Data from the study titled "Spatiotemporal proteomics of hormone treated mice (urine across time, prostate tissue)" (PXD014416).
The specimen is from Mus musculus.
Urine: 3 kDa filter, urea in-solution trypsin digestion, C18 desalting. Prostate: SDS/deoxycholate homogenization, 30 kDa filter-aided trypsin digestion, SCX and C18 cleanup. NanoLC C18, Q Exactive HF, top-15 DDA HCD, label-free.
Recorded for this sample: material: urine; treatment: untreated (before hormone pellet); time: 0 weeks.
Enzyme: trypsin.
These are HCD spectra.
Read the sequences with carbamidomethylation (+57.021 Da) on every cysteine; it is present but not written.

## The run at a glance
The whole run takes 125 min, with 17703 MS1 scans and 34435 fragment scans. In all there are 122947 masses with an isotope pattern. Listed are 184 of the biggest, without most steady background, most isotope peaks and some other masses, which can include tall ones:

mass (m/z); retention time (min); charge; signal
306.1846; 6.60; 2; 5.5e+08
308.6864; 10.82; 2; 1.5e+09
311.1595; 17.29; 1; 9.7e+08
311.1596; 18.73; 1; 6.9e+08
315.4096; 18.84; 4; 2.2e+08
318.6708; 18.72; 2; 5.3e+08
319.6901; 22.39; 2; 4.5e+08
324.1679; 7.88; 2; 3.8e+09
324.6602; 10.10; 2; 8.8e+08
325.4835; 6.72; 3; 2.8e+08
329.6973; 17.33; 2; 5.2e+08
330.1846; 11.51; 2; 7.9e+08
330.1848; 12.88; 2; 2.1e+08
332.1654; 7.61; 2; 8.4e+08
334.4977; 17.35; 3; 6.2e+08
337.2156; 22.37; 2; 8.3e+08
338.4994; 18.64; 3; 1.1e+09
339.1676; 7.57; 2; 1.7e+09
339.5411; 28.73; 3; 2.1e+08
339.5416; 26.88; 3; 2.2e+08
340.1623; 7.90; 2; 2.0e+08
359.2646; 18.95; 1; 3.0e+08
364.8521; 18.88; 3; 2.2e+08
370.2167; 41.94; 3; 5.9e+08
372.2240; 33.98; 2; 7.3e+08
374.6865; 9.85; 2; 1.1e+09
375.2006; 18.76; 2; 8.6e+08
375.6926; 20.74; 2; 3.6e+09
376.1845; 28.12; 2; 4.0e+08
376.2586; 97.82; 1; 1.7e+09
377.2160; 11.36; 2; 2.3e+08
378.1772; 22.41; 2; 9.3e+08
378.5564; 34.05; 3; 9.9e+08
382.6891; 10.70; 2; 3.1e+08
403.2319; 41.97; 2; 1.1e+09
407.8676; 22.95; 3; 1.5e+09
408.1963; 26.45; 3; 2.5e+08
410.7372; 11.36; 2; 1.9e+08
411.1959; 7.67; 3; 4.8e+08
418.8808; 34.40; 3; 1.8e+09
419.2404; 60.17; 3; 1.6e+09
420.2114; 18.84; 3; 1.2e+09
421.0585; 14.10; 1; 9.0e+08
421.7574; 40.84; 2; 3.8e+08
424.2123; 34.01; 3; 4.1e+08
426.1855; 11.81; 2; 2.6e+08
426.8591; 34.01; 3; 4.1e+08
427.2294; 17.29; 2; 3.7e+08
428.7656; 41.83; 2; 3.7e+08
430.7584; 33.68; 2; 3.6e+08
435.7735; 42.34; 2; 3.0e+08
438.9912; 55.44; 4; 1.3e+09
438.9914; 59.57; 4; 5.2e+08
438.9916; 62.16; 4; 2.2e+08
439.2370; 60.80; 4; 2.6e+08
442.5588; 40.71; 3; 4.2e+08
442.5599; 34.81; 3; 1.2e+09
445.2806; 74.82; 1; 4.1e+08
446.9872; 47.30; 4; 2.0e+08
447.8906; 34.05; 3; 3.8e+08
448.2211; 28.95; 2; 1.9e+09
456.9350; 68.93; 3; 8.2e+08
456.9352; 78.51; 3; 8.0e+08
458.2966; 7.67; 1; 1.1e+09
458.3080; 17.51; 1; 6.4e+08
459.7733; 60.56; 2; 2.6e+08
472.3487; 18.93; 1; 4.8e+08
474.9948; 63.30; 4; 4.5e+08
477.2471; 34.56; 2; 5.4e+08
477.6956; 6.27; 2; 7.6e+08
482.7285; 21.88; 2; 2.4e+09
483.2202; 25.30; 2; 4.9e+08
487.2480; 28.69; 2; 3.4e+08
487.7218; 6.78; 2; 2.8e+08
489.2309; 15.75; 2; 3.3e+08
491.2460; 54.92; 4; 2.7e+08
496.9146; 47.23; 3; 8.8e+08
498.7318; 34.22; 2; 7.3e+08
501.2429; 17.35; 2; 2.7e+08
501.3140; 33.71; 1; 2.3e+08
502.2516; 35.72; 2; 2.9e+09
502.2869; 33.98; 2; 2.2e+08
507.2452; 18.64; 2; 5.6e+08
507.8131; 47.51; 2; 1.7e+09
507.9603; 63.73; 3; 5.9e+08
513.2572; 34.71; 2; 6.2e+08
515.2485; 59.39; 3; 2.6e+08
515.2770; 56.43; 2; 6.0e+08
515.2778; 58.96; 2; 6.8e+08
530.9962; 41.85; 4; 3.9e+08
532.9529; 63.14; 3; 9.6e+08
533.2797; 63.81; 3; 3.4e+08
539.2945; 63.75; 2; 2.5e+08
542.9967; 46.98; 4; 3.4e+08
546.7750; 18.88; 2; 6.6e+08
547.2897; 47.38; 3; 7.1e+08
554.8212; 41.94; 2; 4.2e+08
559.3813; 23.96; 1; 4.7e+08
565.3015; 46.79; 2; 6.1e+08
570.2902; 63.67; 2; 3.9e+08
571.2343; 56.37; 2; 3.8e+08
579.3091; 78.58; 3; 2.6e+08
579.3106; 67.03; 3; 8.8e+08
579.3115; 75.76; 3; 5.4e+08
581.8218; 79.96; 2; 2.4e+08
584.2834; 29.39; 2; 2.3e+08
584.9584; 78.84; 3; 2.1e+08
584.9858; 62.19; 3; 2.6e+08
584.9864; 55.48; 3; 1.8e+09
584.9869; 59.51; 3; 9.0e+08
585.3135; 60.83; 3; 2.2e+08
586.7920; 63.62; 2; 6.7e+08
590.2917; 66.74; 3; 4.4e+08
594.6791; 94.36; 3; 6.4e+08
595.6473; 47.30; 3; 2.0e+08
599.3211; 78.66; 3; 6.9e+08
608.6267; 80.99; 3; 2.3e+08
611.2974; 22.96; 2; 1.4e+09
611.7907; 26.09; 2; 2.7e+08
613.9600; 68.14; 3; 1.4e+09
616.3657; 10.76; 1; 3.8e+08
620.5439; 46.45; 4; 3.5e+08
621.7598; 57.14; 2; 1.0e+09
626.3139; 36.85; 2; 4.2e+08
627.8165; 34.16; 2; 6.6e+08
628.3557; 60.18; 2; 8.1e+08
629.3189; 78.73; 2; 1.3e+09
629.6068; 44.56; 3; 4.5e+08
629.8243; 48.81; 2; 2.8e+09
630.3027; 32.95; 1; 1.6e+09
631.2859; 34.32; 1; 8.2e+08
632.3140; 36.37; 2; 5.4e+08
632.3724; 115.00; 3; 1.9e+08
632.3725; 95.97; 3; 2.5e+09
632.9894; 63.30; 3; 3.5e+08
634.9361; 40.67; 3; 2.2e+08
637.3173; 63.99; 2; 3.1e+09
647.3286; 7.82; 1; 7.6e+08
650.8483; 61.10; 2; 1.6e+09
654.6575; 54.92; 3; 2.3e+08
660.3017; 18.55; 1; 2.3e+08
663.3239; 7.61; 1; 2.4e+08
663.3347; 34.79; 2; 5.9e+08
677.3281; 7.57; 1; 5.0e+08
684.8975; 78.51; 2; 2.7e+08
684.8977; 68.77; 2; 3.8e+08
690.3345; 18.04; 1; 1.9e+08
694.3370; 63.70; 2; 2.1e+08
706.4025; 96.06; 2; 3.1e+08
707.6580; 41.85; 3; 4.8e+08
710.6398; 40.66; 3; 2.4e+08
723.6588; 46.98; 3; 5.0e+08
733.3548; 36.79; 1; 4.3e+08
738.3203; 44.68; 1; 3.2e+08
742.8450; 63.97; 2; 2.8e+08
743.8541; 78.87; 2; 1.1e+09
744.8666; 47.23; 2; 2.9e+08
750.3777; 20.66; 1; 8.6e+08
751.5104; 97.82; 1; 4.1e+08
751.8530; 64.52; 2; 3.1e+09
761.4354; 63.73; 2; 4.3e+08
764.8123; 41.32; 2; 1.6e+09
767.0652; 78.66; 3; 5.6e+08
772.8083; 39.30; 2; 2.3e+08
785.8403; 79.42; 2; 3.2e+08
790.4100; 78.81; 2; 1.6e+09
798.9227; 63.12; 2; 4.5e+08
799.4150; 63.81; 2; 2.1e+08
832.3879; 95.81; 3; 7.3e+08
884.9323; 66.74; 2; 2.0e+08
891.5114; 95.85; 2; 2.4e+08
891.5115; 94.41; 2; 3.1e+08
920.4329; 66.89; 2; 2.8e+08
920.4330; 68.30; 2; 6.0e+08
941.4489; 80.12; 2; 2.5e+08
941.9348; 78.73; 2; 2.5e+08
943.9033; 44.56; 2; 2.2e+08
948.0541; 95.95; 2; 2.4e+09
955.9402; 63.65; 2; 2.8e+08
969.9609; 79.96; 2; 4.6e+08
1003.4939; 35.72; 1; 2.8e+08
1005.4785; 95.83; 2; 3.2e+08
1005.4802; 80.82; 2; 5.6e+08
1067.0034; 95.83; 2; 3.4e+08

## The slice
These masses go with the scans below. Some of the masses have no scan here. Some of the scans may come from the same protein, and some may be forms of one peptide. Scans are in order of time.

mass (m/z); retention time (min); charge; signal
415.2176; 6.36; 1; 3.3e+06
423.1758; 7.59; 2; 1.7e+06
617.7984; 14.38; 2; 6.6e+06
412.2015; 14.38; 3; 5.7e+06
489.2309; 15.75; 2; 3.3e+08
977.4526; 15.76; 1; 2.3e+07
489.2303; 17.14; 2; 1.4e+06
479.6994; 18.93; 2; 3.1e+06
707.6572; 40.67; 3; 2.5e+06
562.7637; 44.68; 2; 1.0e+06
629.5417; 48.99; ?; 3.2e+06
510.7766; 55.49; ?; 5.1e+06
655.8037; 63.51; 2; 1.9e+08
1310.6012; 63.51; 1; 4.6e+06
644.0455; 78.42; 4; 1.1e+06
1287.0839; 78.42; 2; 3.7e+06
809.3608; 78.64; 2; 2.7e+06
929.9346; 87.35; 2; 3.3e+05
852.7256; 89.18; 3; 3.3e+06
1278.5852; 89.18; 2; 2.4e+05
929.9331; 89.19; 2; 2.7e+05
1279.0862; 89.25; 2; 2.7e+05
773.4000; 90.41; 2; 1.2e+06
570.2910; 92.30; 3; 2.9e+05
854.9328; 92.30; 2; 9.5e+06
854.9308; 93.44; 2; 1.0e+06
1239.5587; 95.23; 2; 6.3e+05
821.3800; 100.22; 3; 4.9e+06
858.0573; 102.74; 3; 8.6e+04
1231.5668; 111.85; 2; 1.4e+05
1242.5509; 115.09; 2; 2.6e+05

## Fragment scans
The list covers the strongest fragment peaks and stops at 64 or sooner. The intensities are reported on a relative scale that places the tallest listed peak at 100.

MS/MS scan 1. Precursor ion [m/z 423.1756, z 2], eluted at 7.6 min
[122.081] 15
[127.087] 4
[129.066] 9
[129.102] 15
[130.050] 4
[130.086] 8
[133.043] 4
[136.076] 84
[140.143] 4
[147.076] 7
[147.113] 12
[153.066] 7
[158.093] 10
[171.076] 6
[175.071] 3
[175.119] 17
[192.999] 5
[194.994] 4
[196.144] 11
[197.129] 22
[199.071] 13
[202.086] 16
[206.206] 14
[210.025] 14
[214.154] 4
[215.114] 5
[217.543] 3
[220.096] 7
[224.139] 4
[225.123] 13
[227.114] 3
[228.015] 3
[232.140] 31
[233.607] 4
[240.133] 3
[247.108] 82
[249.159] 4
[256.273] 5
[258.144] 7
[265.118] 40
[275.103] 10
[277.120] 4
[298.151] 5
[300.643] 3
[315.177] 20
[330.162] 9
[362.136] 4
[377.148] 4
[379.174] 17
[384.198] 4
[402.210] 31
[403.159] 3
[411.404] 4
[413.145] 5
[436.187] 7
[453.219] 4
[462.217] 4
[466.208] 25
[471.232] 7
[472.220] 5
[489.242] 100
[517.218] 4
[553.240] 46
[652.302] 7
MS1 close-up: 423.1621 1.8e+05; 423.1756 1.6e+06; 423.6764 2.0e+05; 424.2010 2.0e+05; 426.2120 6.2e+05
Assigned peaks:
175.12: y1
232.14: y2
379.17: y3
466.21: y4
233.61: y4++
553.24: y5
158.09: y1-NH3
215.11: y2-NH3
315.18: y3-CH4SO
402.21: y4-CH4SO
489.24: y5-CH4SO
652.30: y6-CH4SO
275.10: b2-H2O
362.14: b3-H2O
265.12: a2
136.08: Y immonium
Leading candidate: EYSSM[+15.9949]GR (confidence 0.99)
From: Major urinary protein 21 (Mup21, Q80YX8)

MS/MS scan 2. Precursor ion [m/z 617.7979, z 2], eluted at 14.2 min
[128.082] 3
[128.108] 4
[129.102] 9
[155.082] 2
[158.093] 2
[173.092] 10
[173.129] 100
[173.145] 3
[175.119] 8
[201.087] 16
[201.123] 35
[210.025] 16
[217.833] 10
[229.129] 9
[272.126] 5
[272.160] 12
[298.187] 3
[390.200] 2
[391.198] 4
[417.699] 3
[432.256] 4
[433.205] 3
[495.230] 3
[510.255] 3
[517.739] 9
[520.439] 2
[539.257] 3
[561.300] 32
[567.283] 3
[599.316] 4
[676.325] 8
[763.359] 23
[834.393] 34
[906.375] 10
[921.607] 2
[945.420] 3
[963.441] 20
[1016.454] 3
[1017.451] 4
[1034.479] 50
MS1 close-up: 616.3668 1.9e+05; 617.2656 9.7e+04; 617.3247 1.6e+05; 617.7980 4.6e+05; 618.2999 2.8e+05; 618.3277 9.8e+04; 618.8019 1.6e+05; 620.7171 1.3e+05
Assigned peaks:
432.26: y3
561.30: y4
676.33: y5
763.36: y6
834.39: y7
417.70: y7++
963.44: y8
1034.48: y9
517.74: y9++
201.12: b2
272.16: b3
129.10: y1-H2O
945.42: y8-H2O
1016.45: y9-H2O
1017.45: y9-NH3
173.13: a2
173.09: int. AE-CO
201.09: int. AE
272.13: int. AEA
Leading candidate: SIAEASDEREK (confidence 0.99)
From: Major urinary protein 21 (Mup21, Q80YX8)

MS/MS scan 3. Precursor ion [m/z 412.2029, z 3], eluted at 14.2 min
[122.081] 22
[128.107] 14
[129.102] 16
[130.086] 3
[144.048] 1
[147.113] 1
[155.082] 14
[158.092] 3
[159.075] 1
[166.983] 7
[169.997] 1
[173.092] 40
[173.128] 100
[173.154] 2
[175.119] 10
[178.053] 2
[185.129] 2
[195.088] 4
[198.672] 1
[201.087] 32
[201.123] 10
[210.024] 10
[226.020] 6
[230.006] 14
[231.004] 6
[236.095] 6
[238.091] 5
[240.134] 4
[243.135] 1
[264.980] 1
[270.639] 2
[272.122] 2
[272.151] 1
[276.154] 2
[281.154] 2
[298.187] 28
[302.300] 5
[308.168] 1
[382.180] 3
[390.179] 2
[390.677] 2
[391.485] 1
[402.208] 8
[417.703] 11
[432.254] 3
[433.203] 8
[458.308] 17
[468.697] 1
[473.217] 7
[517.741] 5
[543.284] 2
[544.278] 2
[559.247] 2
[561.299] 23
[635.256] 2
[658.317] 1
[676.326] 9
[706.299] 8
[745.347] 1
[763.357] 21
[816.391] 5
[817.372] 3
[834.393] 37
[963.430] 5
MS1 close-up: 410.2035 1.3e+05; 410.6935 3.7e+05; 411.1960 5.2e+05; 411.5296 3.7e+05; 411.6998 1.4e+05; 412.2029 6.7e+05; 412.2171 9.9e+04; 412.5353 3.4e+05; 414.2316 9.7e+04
The same neutral mass as scan 2, at another charge and at about the same time. Recurring here: scan 2's y3, y4, y5, y6, y7, y7++, y8 and y9++.
Assigned peaks:
147.11: y1
276.15: y2
432.25: y3
561.30: y4
281.15: y4++
676.33: y5
763.36: y6
382.18: y6++
834.39: y7
417.70: y7++
963.43: y8
517.74: y9++
201.12: b2
129.10: y1-H2O
130.09: y1-NH3
543.28: y4-H2O
544.28: y4-NH3
272.15: y4-H2O++
658.32: y5-H2O
745.35: y6-H2O
816.39: y7-H2O
817.37: y7-NH3
473.22: y8-H2O++
173.13: a2
159.08: int. AS
173.09: int. AE-CO
185.13: int. IA
201.09: int. AE
272.12: int. AEA
Leading candidate: SIAEASDEREK (confidence 0.99)
From: Major urinary protein 21 (Mup21, Q80YX8)

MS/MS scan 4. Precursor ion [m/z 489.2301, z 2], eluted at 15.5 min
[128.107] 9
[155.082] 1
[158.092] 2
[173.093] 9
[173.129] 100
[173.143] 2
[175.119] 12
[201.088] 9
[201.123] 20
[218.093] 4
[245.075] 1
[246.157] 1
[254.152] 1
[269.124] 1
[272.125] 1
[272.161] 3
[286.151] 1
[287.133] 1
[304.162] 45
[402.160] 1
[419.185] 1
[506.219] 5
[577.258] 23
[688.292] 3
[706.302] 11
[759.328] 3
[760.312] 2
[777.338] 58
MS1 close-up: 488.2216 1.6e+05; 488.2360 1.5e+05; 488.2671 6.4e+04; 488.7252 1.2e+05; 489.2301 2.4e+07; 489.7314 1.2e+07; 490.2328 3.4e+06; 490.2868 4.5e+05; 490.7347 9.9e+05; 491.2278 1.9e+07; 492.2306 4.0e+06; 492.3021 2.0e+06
Compared with scan 2, the neutral mass is about 257.14 Da lighter. Shared peaks include scan 2's b2 and b3. Shifted by that mass: scan 2's y3 to 175.12 (y1 here), y4 to 304.16 (y2 here), y5 to 419.19 (y3 here), y6 to 506.22 (y4 here), y7 to 577.26 (y5 here).
Assigned peaks:
175.12: y1
304.16: y2
419.19: y3
506.22: y4
577.26: y5
706.30: y6
777.34: y7
201.12: b2
272.16: b3
158.09: y1-NH3
286.15: y2-H2O
287.13: y2-NH3
402.16: y3-NH3
688.29: y6-H2O
759.33: y7-H2O
760.31: y7-NH3
254.15: b3-H2O
173.13: a2
173.09: int. AE-CO
201.09: int. AE
245.08: int. DE
272.13: int. AEA
Leading candidate: SIAEASDER (confidence 0.99)
From: Major urinary protein 21 (Mup21, Q80YX8)

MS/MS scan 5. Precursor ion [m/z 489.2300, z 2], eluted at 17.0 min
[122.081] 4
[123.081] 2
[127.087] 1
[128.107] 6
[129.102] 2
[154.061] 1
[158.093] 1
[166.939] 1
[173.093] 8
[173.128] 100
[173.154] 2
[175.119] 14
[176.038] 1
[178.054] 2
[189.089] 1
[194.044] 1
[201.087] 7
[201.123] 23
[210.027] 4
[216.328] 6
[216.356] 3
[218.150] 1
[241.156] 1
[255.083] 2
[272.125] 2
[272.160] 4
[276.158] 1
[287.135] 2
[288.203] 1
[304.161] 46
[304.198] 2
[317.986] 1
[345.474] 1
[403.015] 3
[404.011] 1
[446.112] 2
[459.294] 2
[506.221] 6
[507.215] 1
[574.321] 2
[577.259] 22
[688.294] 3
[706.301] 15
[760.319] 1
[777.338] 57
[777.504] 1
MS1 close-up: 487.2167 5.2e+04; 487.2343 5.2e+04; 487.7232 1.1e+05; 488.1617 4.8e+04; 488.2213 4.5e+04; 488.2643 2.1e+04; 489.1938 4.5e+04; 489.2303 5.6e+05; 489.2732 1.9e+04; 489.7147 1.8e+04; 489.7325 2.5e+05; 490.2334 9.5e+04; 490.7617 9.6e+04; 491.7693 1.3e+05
Same precursor as scan 4. The peaks in common include scan 4's b2, b3, y1, y2, y4, y5, y6 and y7.
Assigned peaks:
175.12: y1
304.16: y2
506.22: y4
577.26: y5
706.30: y6
777.34: y7
201.12: b2
272.16: b3
158.09: y1-NH3
287.14: y2-NH3
688.29: y6-H2O
173.13: a2
173.09: int. AE-CO
201.09: int. AE
272.13: int. AEA
Leading candidate: SIAEASDER (confidence 0.99)
From: Major urinary protein 21 (Mup21, Q80YX8)

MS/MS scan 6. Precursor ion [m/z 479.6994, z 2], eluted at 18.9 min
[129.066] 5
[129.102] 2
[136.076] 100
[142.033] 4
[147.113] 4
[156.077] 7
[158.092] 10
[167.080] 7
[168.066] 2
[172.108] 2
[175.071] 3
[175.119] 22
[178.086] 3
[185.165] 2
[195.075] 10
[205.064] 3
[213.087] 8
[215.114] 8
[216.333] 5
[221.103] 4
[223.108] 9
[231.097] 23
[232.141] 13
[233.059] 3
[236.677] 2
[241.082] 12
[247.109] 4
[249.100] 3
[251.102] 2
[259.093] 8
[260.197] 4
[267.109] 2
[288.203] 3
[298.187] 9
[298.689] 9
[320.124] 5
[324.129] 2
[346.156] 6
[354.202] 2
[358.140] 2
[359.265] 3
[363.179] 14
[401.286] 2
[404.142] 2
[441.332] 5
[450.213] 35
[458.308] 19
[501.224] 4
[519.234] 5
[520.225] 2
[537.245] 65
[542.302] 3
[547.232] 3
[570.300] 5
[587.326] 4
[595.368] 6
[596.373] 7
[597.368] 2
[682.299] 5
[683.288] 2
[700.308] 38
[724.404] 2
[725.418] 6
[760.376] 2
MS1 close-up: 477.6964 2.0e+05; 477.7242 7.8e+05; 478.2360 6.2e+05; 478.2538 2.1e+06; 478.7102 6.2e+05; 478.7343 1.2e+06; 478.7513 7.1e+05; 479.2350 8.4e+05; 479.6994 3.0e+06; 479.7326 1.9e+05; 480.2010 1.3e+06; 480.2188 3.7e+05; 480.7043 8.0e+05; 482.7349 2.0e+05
Assigned peaks:
175.12: y1
232.14: y2
363.18: y3
450.21: y4
537.25: y5
700.31: y6
259.09: b2
158.09: y1-NH3
215.11: y2-NH3
346.16: y3-NH3
519.23: y5-H2O
682.30: y6-H2O
683.29: y6-NH3
241.08: b2-H2O
404.14: b3-H2O
231.10: a2
175.07: int. SS
223.11: int. YS-CO
251.10: int. YS
136.08: Y immonium
Leading candidate: EEYSSMGR (confidence 0.99)
From: Major urinary protein 21 (Mup21, Q80YX8)

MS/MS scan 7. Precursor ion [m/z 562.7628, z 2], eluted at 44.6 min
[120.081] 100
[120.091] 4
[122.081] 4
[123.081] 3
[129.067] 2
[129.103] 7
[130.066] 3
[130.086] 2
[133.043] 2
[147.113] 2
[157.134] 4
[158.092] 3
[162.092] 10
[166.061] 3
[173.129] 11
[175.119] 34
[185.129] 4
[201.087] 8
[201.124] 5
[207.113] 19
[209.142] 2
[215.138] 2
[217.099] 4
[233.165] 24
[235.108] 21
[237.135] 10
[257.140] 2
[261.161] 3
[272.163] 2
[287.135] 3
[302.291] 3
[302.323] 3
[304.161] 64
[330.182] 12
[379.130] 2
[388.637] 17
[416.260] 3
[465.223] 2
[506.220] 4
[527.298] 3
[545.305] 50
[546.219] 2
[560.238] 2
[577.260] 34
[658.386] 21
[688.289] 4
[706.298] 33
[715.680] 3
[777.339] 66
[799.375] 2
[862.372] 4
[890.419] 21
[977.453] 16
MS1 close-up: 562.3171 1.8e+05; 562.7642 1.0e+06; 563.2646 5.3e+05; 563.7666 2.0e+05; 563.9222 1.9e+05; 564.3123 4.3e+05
Relative to scan 4, the neutral mass is about 147.07 Da heavier. The peaks in common include scan 4's y1, y2, y4, y5, y6 and y7.
Assigned peaks:
175.12: y1
304.16: y2
506.22: y4
577.26: y5
706.30: y6
777.34: y7
890.42: y8
977.45: y9
235.11: b2
158.09: y1-NH3
287.14: y2-NH3
560.24: y5-NH3
688.29: y6-H2O
217.10: b2-H2O
330.18: b3-H2O
207.11: a2
157.13: int. IA-CO
173.13: int. SI-CO
185.13: int. IA
201.09: int. AE
201.12: int. SI
272.16: int. SIA
120.08: F immonium
Leading candidate: FSIAEASDER (confidence 0.99)
From: Major urinary protein 21 (Mup21, Q80YX8)

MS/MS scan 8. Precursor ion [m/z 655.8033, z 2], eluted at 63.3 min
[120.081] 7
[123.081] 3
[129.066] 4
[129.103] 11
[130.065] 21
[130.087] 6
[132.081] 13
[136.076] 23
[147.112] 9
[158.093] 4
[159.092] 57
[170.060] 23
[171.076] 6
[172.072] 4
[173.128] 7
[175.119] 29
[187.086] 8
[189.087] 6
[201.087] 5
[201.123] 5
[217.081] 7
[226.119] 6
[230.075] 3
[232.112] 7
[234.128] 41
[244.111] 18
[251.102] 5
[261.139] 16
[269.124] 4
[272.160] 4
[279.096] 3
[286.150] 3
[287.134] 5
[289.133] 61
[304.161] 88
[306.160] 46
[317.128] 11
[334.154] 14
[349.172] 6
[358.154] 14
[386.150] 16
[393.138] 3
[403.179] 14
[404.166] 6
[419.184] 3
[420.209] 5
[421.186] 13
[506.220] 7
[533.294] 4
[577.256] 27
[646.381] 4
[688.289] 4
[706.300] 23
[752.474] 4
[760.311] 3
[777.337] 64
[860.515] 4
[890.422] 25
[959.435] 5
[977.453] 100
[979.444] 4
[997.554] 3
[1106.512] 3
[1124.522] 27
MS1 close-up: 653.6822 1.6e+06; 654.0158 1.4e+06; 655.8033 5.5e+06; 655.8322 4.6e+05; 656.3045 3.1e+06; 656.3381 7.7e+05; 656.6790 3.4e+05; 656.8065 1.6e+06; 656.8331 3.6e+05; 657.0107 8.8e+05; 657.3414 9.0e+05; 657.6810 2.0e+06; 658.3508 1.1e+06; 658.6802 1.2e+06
Against scan 7, this peptide measures about 186.08 Da heavier. Shared peaks include scan 7's y1, y2, y4, y5, y6, y7, y8 and y9. Moved by the same mass: that scan's b2 to 421.19 (b3 here).
Assigned peaks:
175.12: y1
304.16: y2
419.18: y3
506.22: y4
577.26: y5
289.13: y5++
706.30: y6
777.34: y7
890.42: y8
977.45: y9
1124.52: y10
334.15: b2
421.19: b3
158.09: y1-NH3
286.15: y2-H2O
287.13: y2-NH3
688.29: y6-H2O
760.31: y7-NH3
959.44: y9-H2O
1106.51: y10-H2O
403.18: b3-H2O
306.16: a2
173.13: int. SI-CO
201.09: int. AE
201.12: int. SI
272.16: int. SIA
120.08: F immonium
159.09: W immonium
Leading candidate: WFSIAEASDER (confidence 0.99)
From: Major urinary protein 21 (Mup21, Q80YX8)

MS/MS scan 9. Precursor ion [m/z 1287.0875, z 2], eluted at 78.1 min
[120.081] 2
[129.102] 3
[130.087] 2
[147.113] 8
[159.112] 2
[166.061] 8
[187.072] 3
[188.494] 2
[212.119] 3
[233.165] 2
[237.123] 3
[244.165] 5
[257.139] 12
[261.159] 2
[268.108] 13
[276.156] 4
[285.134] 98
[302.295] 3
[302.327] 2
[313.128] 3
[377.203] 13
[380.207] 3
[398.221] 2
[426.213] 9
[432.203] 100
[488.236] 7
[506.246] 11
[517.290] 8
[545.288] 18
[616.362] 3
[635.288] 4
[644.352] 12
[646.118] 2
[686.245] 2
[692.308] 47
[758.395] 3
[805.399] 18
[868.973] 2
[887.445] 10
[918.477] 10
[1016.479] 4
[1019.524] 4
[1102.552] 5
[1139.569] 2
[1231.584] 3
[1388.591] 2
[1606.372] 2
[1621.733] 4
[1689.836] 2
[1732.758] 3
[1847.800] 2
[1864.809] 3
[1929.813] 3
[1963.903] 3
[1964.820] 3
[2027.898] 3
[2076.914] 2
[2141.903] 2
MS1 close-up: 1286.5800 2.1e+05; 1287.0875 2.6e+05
Assigned peaks:
147.11: y1
276.16: y2
377.20: y3
506.25: y4
635.29: y5
692.31: y6
805.40: y7
918.48: y8
1019.52: y9
285.13: b2
432.20: b3
545.29: b4
644.35: b5
758.40: b6
887.45: b7
1016.48: b8
129.10: y1-H2O
130.09: y1-NH3
488.24: y4-H2O
1621.73: y14-CH4SO
1864.81: y16-CH4SO
1388.59: b11-H2O
257.14: a2
517.29: a4
616.36: a5
187.07: int. GE
233.17: int. FI-CO
261.16: int. FI
398.22: int. HFI
120.08: F immonium
Leading candidate: FHFIVNEECTEM[+15.9949]TLIGEETEK at M+1 (confidence 0.99)
From: Major urinary protein 21 (Mup21, Q80YX8)

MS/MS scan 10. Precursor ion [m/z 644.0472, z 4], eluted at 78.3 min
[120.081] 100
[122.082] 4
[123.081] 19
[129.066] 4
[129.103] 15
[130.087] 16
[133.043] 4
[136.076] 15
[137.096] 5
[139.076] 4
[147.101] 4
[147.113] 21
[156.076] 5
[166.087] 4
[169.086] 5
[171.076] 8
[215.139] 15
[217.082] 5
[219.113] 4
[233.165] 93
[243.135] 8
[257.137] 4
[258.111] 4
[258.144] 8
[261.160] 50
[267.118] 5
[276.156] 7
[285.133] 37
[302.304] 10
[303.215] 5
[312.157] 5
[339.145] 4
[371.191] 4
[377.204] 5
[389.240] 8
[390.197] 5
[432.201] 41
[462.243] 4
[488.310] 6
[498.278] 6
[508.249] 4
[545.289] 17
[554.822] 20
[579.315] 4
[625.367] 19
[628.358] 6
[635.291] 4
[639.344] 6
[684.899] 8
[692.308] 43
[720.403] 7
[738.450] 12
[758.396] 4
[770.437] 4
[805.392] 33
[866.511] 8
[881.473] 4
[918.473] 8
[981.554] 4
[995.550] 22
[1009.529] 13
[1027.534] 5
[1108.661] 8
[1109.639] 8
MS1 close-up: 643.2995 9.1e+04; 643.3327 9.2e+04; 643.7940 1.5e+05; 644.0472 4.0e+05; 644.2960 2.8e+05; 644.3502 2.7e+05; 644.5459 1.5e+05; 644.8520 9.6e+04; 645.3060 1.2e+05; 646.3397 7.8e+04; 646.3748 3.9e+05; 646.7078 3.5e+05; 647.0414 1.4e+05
Assigned peaks:
147.11: y1
276.16: y2
377.20: y3
635.29: y5
692.31: y6
805.39: y7
918.47: y8
285.13: b2
432.20: b3
545.29: b4
758.40: b6
129.10: y1-H2O
130.09: y1-NH3
258.14: y2-H2O
371.19: b6-NH3++
257.14: a2
215.14: int. TL
233.17: int. FI-CO
261.16: int. FI
120.08: F immonium
133.04: C(cam) immonium
Leading candidate: FHFIVNEECTEM[+15.9949]TLIGEETEK at M+1 (confidence 0.99)
From: Major urinary protein 21 (Mup21, Q80YX8)

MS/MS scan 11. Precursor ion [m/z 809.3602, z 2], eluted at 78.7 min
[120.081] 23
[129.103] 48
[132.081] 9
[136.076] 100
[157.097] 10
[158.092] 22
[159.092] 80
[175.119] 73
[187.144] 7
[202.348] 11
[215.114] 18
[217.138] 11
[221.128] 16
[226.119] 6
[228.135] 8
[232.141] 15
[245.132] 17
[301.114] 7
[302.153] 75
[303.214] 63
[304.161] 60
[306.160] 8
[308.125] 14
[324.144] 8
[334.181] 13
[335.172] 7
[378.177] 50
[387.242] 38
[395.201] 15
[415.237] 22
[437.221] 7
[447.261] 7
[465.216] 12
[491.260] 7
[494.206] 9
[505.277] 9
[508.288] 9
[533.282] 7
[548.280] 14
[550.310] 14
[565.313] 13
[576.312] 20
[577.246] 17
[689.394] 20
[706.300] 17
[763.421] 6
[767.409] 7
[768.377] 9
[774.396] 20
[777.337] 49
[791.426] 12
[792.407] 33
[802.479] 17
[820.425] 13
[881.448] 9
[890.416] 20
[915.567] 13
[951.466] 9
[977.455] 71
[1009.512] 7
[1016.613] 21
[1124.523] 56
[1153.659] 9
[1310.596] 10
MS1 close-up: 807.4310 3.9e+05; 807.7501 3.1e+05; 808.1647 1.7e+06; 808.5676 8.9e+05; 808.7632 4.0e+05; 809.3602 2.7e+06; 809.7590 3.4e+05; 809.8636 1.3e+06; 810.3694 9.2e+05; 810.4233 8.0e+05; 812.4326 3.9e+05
Relative to scan 8, the neutral mass is about 307.11 Da heavier. The peaks in common include that scan's y1, y2, y6, y7, y8, y9 and y10.
Assigned peaks:
175.12: y1
304.16: y2
706.30: y6
777.34: y7
890.42: y8
977.46: y9
1124.52: y10
1310.60: y11
308.13: b3
494.21: b4
158.09: y1-NH3
120.08: F immonium
136.08: Y immonium
159.09: W immonium
Leading candidate: SGYWFSIAEASDER (confidence 0.99)
From: Major urinary protein 21 (Mup21, Q80YX8)

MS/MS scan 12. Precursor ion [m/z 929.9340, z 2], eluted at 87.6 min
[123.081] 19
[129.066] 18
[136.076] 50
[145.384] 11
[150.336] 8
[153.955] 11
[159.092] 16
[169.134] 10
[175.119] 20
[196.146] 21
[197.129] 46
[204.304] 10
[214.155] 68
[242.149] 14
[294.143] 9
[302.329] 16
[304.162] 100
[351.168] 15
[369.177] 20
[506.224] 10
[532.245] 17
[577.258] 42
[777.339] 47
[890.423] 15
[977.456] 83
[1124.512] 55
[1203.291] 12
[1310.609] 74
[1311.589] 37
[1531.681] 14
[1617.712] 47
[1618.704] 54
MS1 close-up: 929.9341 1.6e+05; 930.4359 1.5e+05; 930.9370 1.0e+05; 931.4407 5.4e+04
Relative to scan 11, the neutral mass is about 241.15 Da heavier. The peaks in common include that scan's y1, y2, y7, y8, y9, y10 and y11.
Assigned peaks:
175.12: y1
304.16: y2
506.22: y4
577.26: y5
777.34: y7
890.42: y8
977.46: y9
1124.51: y10
1310.61: y11
1617.71: y14
242.15: b2
369.18: b4-NH3
532.25: b5-NH3
214.16: a2
136.08: Y immonium
159.09: W immonium
1618.70: y14 isotope
Leading candidate: QISGYWFSIAEASDER (confidence 0.99)
From: Major urinary protein 21 (Mup21, Q80YX8)

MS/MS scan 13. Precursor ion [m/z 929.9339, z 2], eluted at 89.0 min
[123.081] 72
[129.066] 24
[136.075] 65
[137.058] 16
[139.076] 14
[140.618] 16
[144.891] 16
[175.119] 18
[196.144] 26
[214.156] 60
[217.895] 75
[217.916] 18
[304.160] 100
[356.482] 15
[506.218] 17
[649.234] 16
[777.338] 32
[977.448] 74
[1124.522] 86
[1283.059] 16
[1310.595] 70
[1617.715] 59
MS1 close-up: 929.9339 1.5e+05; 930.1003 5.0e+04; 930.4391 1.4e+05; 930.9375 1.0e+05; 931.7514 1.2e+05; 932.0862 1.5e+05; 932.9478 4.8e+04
Same precursor as scan 12. The peaks in common include that scan's y1, y2, y4, y7, y9, y10, y11 and y14.
Assigned peaks:
175.12: y1
304.16: y2
506.22: y4
777.34: y7
977.45: y9
1124.52: y10
1310.60: y11
1617.72: y14
214.16: a2
136.08: Y immonium
Leading candidate: QISGYWFSIAEASDER (confidence 0.99)
From: Major urinary protein 21 (Mup21, Q80YX8)

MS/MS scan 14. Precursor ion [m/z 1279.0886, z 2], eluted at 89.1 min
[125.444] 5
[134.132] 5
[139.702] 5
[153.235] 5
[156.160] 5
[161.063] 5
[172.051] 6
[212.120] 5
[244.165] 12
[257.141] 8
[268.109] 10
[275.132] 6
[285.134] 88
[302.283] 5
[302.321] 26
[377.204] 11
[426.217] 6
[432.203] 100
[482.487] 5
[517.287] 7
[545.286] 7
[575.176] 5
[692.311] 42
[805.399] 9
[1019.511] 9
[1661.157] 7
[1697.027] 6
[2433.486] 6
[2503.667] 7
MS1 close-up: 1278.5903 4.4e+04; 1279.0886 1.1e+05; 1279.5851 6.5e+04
Assigned peaks:
377.20: y3
692.31: y6
805.40: y7
1019.51: y9
285.13: b2
432.20: b3
545.29: b4
257.14: a2
Leading candidate: FHFIVNEECTEMTLIGEETEK at M+1 (confidence 0.90)
From: Major urinary protein 21 (Mup21, Q80YX8)

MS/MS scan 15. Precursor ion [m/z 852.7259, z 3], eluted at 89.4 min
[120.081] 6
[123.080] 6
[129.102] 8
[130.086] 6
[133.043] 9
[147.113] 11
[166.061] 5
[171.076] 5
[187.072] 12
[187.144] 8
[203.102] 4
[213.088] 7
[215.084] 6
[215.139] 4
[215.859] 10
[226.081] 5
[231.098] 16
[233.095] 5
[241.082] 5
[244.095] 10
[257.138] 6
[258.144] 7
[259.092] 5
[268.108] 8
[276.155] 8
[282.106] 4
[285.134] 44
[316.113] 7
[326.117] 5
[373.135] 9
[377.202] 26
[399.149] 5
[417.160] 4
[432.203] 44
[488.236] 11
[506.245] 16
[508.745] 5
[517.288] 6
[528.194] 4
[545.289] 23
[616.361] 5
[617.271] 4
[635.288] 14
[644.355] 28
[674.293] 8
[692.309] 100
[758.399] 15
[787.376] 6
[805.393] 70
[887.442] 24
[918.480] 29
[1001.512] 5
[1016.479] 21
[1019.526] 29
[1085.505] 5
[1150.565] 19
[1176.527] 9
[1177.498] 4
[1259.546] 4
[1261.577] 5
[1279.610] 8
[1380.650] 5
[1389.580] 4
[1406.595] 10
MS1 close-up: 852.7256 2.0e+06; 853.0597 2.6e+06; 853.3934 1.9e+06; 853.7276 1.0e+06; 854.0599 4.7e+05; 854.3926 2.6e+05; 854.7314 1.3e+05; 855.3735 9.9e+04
Assigned peaks:
147.11: y1
276.16: y2
377.20: y3
506.25: y4
635.29: y5
692.31: y6
805.39: y7
918.48: y8
1019.53: y9
1150.57: y10
1279.61: y11
1380.65: y12
285.13: b2
432.20: b3
545.29: b4
644.36: b5
758.40: b6
887.44: b7
1016.48: b8
508.75: b8++
1406.60: b11
129.10: y1-H2O
130.09: y1-NH3
258.14: y2-H2O
488.24: y4-H2O
617.27: y5-H2O
674.29: y6-H2O
787.38: y7-H2O
1001.51: y9-H2O
1259.55: b10-H2O
1389.58: b11-NH3
257.14: a2
517.29: a4
616.36: a5
187.07: int. GE
187.14: int. TL-CO
203.10: int. TE-CO
213.09: int. TE-H2O
215.08: int. MT-H2O
215.14: int. TL
226.08: int. NE-H2O
231.10: int. TE
233.10: int. MT
241.08: int. EE-H2O
244.10: int. NE
259.09: int. EE
316.11: int. GEE
373.14: int. NEE
417.16: int. GEET
120.08: F immonium
133.04: C(cam) immonium
Leading candidate: FHFIVNEECTEMTLIGEETEK (confidence 0.99)
From: Major urinary protein 21 (Mup21, Q80YX8)

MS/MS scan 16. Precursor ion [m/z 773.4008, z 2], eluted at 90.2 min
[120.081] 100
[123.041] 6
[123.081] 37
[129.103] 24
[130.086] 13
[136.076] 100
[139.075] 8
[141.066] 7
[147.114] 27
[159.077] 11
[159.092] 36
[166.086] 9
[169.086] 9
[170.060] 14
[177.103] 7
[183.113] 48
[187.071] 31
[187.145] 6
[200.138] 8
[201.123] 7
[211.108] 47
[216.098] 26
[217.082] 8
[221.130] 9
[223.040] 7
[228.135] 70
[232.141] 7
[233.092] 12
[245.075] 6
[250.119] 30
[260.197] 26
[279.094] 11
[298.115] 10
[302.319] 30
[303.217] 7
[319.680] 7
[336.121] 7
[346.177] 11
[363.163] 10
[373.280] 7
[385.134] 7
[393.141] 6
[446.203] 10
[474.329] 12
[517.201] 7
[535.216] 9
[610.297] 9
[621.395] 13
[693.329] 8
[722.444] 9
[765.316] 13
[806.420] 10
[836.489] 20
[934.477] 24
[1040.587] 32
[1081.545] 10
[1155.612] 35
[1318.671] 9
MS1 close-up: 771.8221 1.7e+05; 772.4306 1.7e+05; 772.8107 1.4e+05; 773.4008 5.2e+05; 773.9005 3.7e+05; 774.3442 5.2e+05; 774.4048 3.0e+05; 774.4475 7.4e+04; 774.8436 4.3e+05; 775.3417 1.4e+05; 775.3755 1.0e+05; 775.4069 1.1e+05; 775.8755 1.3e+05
Assigned peaks:
147.11: y1
260.20: y2
373.28: y3
474.33: y4
621.40: y5
722.44: y6
836.49: y7
1040.59: y9
1155.61: y10
1318.67: y11
228.14: b2
129.10: y1-H2O
130.09: y1-NH3
211.11: b2-NH3
200.14: a2
216.10: int. NT
336.12: int. YDG
393.14: int. NYD
120.08: F immonium
136.08: Y immonium
Leading candidate: LNYDGFNTFTILK (confidence 0.99)
From: Major urinary protein 21 (Mup21, Q80YX8)

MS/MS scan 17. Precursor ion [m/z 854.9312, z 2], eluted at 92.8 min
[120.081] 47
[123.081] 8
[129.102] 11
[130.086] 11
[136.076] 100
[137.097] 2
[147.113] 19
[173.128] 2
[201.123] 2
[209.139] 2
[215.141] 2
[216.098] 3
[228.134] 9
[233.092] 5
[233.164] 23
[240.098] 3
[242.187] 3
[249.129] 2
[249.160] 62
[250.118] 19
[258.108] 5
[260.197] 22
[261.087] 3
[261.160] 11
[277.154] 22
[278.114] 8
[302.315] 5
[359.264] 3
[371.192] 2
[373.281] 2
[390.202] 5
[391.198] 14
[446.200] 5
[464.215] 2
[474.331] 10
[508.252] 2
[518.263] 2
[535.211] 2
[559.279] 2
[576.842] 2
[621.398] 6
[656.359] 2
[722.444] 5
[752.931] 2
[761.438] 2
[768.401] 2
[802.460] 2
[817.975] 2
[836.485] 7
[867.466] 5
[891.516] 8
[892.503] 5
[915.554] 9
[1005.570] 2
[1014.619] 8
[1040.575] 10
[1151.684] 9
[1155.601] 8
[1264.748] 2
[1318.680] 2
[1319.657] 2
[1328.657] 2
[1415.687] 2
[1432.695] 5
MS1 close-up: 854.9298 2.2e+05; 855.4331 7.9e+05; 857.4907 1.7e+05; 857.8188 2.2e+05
Compared with scan 16, the neutral mass is about 163.06 Da heavier. Shared peaks include scan 16's y3, y4, y5, y6, y7, y9, y10 and y11. Moved by the same mass: scan 16's b2 to 391.20 (b3 here).
Assigned peaks:
147.11: y1
260.20: y2
373.28: y3
474.33: y4
621.40: y5
722.44: y6
836.49: y7
1040.58: y9
1155.60: y10
1318.68: y11
1432.70: y12
277.15: b2
391.20: b3
129.10: y1-H2O
130.09: y1-NH3
242.19: y2-H2O
1415.69: y12-NH3
249.16: a2
216.10: int. NT
228.13: int. LN
250.12: int. NY-CO
278.11: int. NY
464.22: int. NTFT
120.08: F immonium
136.08: Y immonium
Leading candidate: YLNYDGFNTFTILK (confidence 0.99)
From: Major urinary protein 21 (Mup21, Q80YX8)

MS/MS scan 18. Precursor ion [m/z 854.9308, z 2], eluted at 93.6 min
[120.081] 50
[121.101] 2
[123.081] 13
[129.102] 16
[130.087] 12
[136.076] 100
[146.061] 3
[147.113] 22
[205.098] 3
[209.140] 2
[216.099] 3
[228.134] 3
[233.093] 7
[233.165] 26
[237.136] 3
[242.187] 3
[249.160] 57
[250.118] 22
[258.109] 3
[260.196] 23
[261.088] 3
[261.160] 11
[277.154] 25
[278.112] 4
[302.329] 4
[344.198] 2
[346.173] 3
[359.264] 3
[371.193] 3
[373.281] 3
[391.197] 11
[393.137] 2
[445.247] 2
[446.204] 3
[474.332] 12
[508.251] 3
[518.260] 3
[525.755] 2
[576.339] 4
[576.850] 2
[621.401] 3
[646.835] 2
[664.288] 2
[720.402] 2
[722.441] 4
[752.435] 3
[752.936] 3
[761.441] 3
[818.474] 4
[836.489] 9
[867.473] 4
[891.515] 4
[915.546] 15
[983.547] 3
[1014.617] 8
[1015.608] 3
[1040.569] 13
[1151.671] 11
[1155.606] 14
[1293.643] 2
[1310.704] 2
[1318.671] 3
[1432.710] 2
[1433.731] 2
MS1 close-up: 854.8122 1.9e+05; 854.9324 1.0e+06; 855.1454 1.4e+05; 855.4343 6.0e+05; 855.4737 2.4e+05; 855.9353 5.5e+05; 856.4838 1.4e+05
Same precursor as scan 17. Recurring here: that scan's y4, y5, y6, y7, y9, y10, y11 and y12.
Assigned peaks:
147.11: y1
260.20: y2
373.28: y3
474.33: y4
621.40: y5
722.44: y6
836.49: y7
983.55: y8
1040.57: y9
1155.61: y10
1318.67: y11
1432.71: y12
277.15: b2
391.20: b3
129.10: y1-H2O
130.09: y1-NH3
242.19: y2-H2O
818.47: y7-H2O
249.16: a2
205.10: int. GF
216.10: int. NT
228.13: int. LN
250.12: int. NY-CO
278.11: int. NY
393.14: int. NYD
120.08: F immonium
136.08: Y immonium
Leading candidate: YLNYDGFNTFTILK (confidence 0.99)
From: Major urinary protein 21 (Mup21, Q80YX8)

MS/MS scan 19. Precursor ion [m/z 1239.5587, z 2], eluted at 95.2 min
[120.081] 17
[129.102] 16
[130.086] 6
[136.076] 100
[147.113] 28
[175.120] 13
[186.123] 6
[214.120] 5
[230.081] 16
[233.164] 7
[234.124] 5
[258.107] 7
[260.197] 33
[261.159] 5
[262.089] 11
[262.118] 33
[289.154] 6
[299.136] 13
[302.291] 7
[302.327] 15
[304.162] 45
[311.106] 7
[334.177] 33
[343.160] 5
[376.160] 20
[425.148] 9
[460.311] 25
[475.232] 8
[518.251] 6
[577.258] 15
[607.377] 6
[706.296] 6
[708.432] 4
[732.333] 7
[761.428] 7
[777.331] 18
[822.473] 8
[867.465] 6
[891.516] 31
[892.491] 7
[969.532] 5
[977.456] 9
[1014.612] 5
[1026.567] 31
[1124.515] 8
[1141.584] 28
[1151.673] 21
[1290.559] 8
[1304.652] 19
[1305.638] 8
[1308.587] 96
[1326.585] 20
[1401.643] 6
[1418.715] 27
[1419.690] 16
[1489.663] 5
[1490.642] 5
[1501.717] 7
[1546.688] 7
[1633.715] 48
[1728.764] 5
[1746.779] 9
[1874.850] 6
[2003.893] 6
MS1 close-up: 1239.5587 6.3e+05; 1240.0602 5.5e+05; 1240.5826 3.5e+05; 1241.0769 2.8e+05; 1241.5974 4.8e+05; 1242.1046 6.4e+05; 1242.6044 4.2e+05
Relative to scan 12, the neutral mass is about 619.25 Da heavier. Shared peaks include scan 12's y1, y2, y5, y7, y9 and y10.
Assigned peaks:
175.12: y1
304.16: y2
577.26: y5
706.30: y6
777.33: y7
977.46: y9
1124.52: y10
1326.59: y11
1489.66: y12
1546.69: y13
1633.72: y14
1746.78: y15
1874.85: y16
2003.89: y17
262.12: b2
376.16: b3
475.23: b4
732.33: b6
1308.59: y11-H2O
1728.76: y15-H2O
234.12: a2
186.12: int. NV-CO
214.12: int. NV
258.11: int. EQ
343.16: int. NVE
120.08: F immonium
136.08: Y immonium
Leading candidate: NFNVEQISGYW[+15.9949]FSIAEASDER (confidence 0.90)
From: Major urinary protein 21 (Mup21, Q80YX8)

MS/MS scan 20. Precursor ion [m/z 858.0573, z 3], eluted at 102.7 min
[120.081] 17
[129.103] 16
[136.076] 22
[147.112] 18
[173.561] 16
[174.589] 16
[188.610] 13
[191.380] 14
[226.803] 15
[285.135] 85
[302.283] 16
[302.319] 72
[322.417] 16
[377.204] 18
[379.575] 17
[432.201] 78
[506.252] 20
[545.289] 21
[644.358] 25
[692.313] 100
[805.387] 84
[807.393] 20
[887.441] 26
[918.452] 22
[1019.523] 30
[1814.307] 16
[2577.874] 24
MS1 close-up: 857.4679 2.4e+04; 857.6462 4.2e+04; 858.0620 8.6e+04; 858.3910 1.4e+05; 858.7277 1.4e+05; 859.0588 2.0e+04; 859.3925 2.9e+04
Relative to scan 15, this peptide measures about 15.99 Da heavier. The peaks in common include that scan's b5, b7, y1, y3, y4, y6, y7 and y9.
Assigned peaks:
147.11: y1
377.20: y3
506.25: y4
692.31: y6
805.39: y7
1019.52: y9
285.14: b2
432.20: b3
545.29: b4
644.36: b5
887.44: b7
129.10: y1-H2O
120.08: F immonium
Leading candidate: FHFIVNEECTEM[+15.9949]TLIGEETEK (confidence 0.99)
From: Major urinary protein 21 (Mup21, Q80YX8)

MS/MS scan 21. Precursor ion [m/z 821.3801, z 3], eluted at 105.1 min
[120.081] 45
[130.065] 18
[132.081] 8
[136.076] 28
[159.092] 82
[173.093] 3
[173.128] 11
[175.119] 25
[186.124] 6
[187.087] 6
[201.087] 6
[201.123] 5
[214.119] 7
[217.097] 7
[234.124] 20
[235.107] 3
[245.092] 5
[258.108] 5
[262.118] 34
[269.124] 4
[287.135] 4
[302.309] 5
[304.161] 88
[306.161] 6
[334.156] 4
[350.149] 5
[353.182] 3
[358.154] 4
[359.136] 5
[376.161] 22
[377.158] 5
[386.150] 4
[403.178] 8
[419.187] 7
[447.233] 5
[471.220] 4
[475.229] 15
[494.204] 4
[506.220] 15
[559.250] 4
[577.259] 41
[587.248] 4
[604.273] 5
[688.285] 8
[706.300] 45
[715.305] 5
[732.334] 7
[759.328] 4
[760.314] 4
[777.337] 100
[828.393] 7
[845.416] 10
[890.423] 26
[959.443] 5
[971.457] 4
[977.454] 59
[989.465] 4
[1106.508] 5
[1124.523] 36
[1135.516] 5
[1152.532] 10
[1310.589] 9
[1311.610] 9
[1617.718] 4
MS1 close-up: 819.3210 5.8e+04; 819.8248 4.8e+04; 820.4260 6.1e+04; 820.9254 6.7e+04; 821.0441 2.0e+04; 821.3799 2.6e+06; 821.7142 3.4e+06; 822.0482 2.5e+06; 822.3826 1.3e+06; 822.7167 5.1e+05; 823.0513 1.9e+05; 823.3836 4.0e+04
Compared with scan 19, the neutral mass is about 15.98 Da lighter. Shared peaks include that scan's b6, y1, y2, y5, y6, y7, y9 and y10. Moved by the same mass: that scan's y14 to 1617.72.
Assigned peaks:
175.12: y1
304.16: y2
419.19: y3
506.22: y4
577.26: y5
706.30: y6
777.34: y7
890.42: y8
977.45: y9
1124.52: y10
1617.72: y14
262.12: b2
376.16: b3
475.23: b4
604.27: b5
732.33: b6
845.42: b7
989.47: b9
1152.53: b10
287.14: y2-NH3
559.25: y5-H2O
688.29: y6-H2O
759.33: y7-H2O
760.31: y7-NH3
959.44: y9-H2O
1106.51: y10-H2O
245.09: b2-NH3
358.15: b3-H2O
359.14: b3-NH3
587.25: b5-NH3
715.31: b6-NH3
828.39: b7-NH3
971.46: b9-H2O
1135.52: b10-NH3
234.12: a2
447.23: a4
173.09: int. AE-CO
173.13: int. IS-CO
186.12: int. NV-CO
201.09: int. AE
201.12: int. IS
214.12: int. NV
217.10: int. FS-H2O
235.11: int. FS
258.11: int. EQ
306.16: int. WF-CO
334.16: int. WF
350.15: int. YW
471.22: int. NVEQ
494.20: int. SGYW
120.08: F immonium
136.08: Y immonium
159.09: W immonium
Leading candidate: NFNVEQISGYWFSIAEASDER (confidence 0.99)
From: Major urinary protein 21 (Mup21, Q80YX8)

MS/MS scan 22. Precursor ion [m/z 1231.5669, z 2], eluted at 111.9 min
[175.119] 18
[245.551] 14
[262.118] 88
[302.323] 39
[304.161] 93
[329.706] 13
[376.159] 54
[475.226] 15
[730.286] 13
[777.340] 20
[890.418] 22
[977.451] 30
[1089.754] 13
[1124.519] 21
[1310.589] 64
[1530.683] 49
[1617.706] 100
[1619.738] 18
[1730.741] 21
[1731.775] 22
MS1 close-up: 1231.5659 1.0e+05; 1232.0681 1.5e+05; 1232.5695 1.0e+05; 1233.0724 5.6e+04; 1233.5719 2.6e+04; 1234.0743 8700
The same neutral mass as scan 21, at another charge, but 7 min later. Shared peaks include scan 21's b4, y1, y2, y7, y8, y9, y10 and y14.
Assigned peaks:
175.12: y1
304.16: y2
777.34: y7
890.42: y8
977.45: y9
1124.52: y10
1310.59: y11
1530.68: y13
1617.71: y14
262.12: b2
376.16: b3
475.23: b4
Leading candidate: NFNVEQISGYWFSIAEASDER (confidence 0.99)
From: Major urinary protein 21 (Mup21, Q80YX8)

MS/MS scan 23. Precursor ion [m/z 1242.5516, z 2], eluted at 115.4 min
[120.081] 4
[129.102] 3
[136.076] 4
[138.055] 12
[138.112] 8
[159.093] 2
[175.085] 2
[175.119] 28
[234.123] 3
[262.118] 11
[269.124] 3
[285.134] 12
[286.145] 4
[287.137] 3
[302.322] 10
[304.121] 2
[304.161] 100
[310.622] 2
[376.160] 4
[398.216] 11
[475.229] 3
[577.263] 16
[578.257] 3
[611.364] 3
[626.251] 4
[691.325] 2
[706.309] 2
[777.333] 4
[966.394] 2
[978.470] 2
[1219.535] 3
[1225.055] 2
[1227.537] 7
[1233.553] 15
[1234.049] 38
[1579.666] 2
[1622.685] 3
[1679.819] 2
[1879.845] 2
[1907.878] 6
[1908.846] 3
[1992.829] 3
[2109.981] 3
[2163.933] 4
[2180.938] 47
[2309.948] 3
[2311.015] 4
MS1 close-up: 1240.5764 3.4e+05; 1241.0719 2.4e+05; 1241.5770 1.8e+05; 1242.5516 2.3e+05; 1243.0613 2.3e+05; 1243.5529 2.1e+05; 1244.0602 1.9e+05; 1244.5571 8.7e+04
Assigned peaks:
175.12: y1
304.16: y2
577.26: y5
706.31: y6
777.33: y7
262.12: b2
376.16: b3
475.23: b4
626.25: b5
1907.88: b16
2180.94: b19
287.14: y2-NH3
1992.83: y17-NH3
2163.93: b19-NH3
234.12: a2
1879.85: a16
1233.55: parent-H2O++
1234.05: parent-NH3++
120.08: F immonium
136.08: Y immonium
159.09: W immonium
Leading candidate: NFNVEQISGYWFSIAEASDER and a sodium ion in place of a proton (+21.982 Da), position not fixed by the fragments (confidence 0.40)
From: Major urinary protein 21 (Mup21, Q80YX8), if the peptide is right

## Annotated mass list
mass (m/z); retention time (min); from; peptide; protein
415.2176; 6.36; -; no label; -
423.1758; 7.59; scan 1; EYSSM[+15.9949]GR; Mup21
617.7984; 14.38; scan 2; SIAEASDEREK; Mup21
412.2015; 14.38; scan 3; SIAEASDEREK; Mup21
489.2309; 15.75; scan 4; SIAEASDER; Mup21
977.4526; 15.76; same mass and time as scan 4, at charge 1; SIAEASDER; Mup21
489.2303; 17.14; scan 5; SIAEASDER; Mup21
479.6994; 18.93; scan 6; EEYSSMGR; Mup21
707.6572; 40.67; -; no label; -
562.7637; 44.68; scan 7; FSIAEASDER; Mup21
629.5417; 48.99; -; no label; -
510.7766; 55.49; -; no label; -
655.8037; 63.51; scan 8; WFSIAEASDER; Mup21
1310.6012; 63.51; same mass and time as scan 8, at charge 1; WFSIAEASDER; Mup21
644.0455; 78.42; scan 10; FHFIVNEECTEM[+15.9949]TLIGEETEK at M+1; Mup21
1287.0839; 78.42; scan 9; FHFIVNEECTEM[+15.9949]TLIGEETEK at M+1; Mup21
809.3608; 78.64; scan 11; SGYWFSIAEASDER; Mup21
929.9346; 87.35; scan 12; QISGYWFSIAEASDER; Mup21
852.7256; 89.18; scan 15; FHFIVNEECTEMTLIGEETEK; Mup21
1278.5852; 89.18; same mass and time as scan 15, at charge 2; FHFIVNEECTEMTLIGEETEK; Mup21
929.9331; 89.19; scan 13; QISGYWFSIAEASDER; Mup21
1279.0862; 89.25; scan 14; FHFIVNEECTEMTLIGEETEK at M+1; Mup21
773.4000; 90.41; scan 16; LNYDGFNTFTILK; Mup21
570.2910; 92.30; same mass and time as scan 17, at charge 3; YLNYDGFNTFTILK; Mup21
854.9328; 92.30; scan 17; YLNYDGFNTFTILK; Mup21
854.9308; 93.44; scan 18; YLNYDGFNTFTILK; Mup21
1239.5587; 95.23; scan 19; NFNVEQISGYW[+15.9949]FSIAEASDER; Mup21
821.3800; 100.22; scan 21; NFNVEQISGYWFSIAEASDER; Mup21
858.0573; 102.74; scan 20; FHFIVNEECTEM[+15.9949]TLIGEETEK; Mup21
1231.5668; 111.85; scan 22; NFNVEQISGYWFSIAEASDER; Mup21
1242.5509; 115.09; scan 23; NFNVEQISGYWFSIAEASDER with a sodium ion in place of a proton (+21.982 Da) (unlocalised) (only a guess); Mup21, if the peptide is right

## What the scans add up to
- Scans 1, 2, 3, 4, 5, 6, 7, 8, 9, 10, 11, 12, 13, 14, 15, 16, 17, 18, 19, 20, 21 and 22: 12 peptides of Major urinary protein 21 (Mup21, Q80YX8). These scans cover residues 20-50, 75-95 and 100-113 of its 181 residues. Scan 23 may belong here too.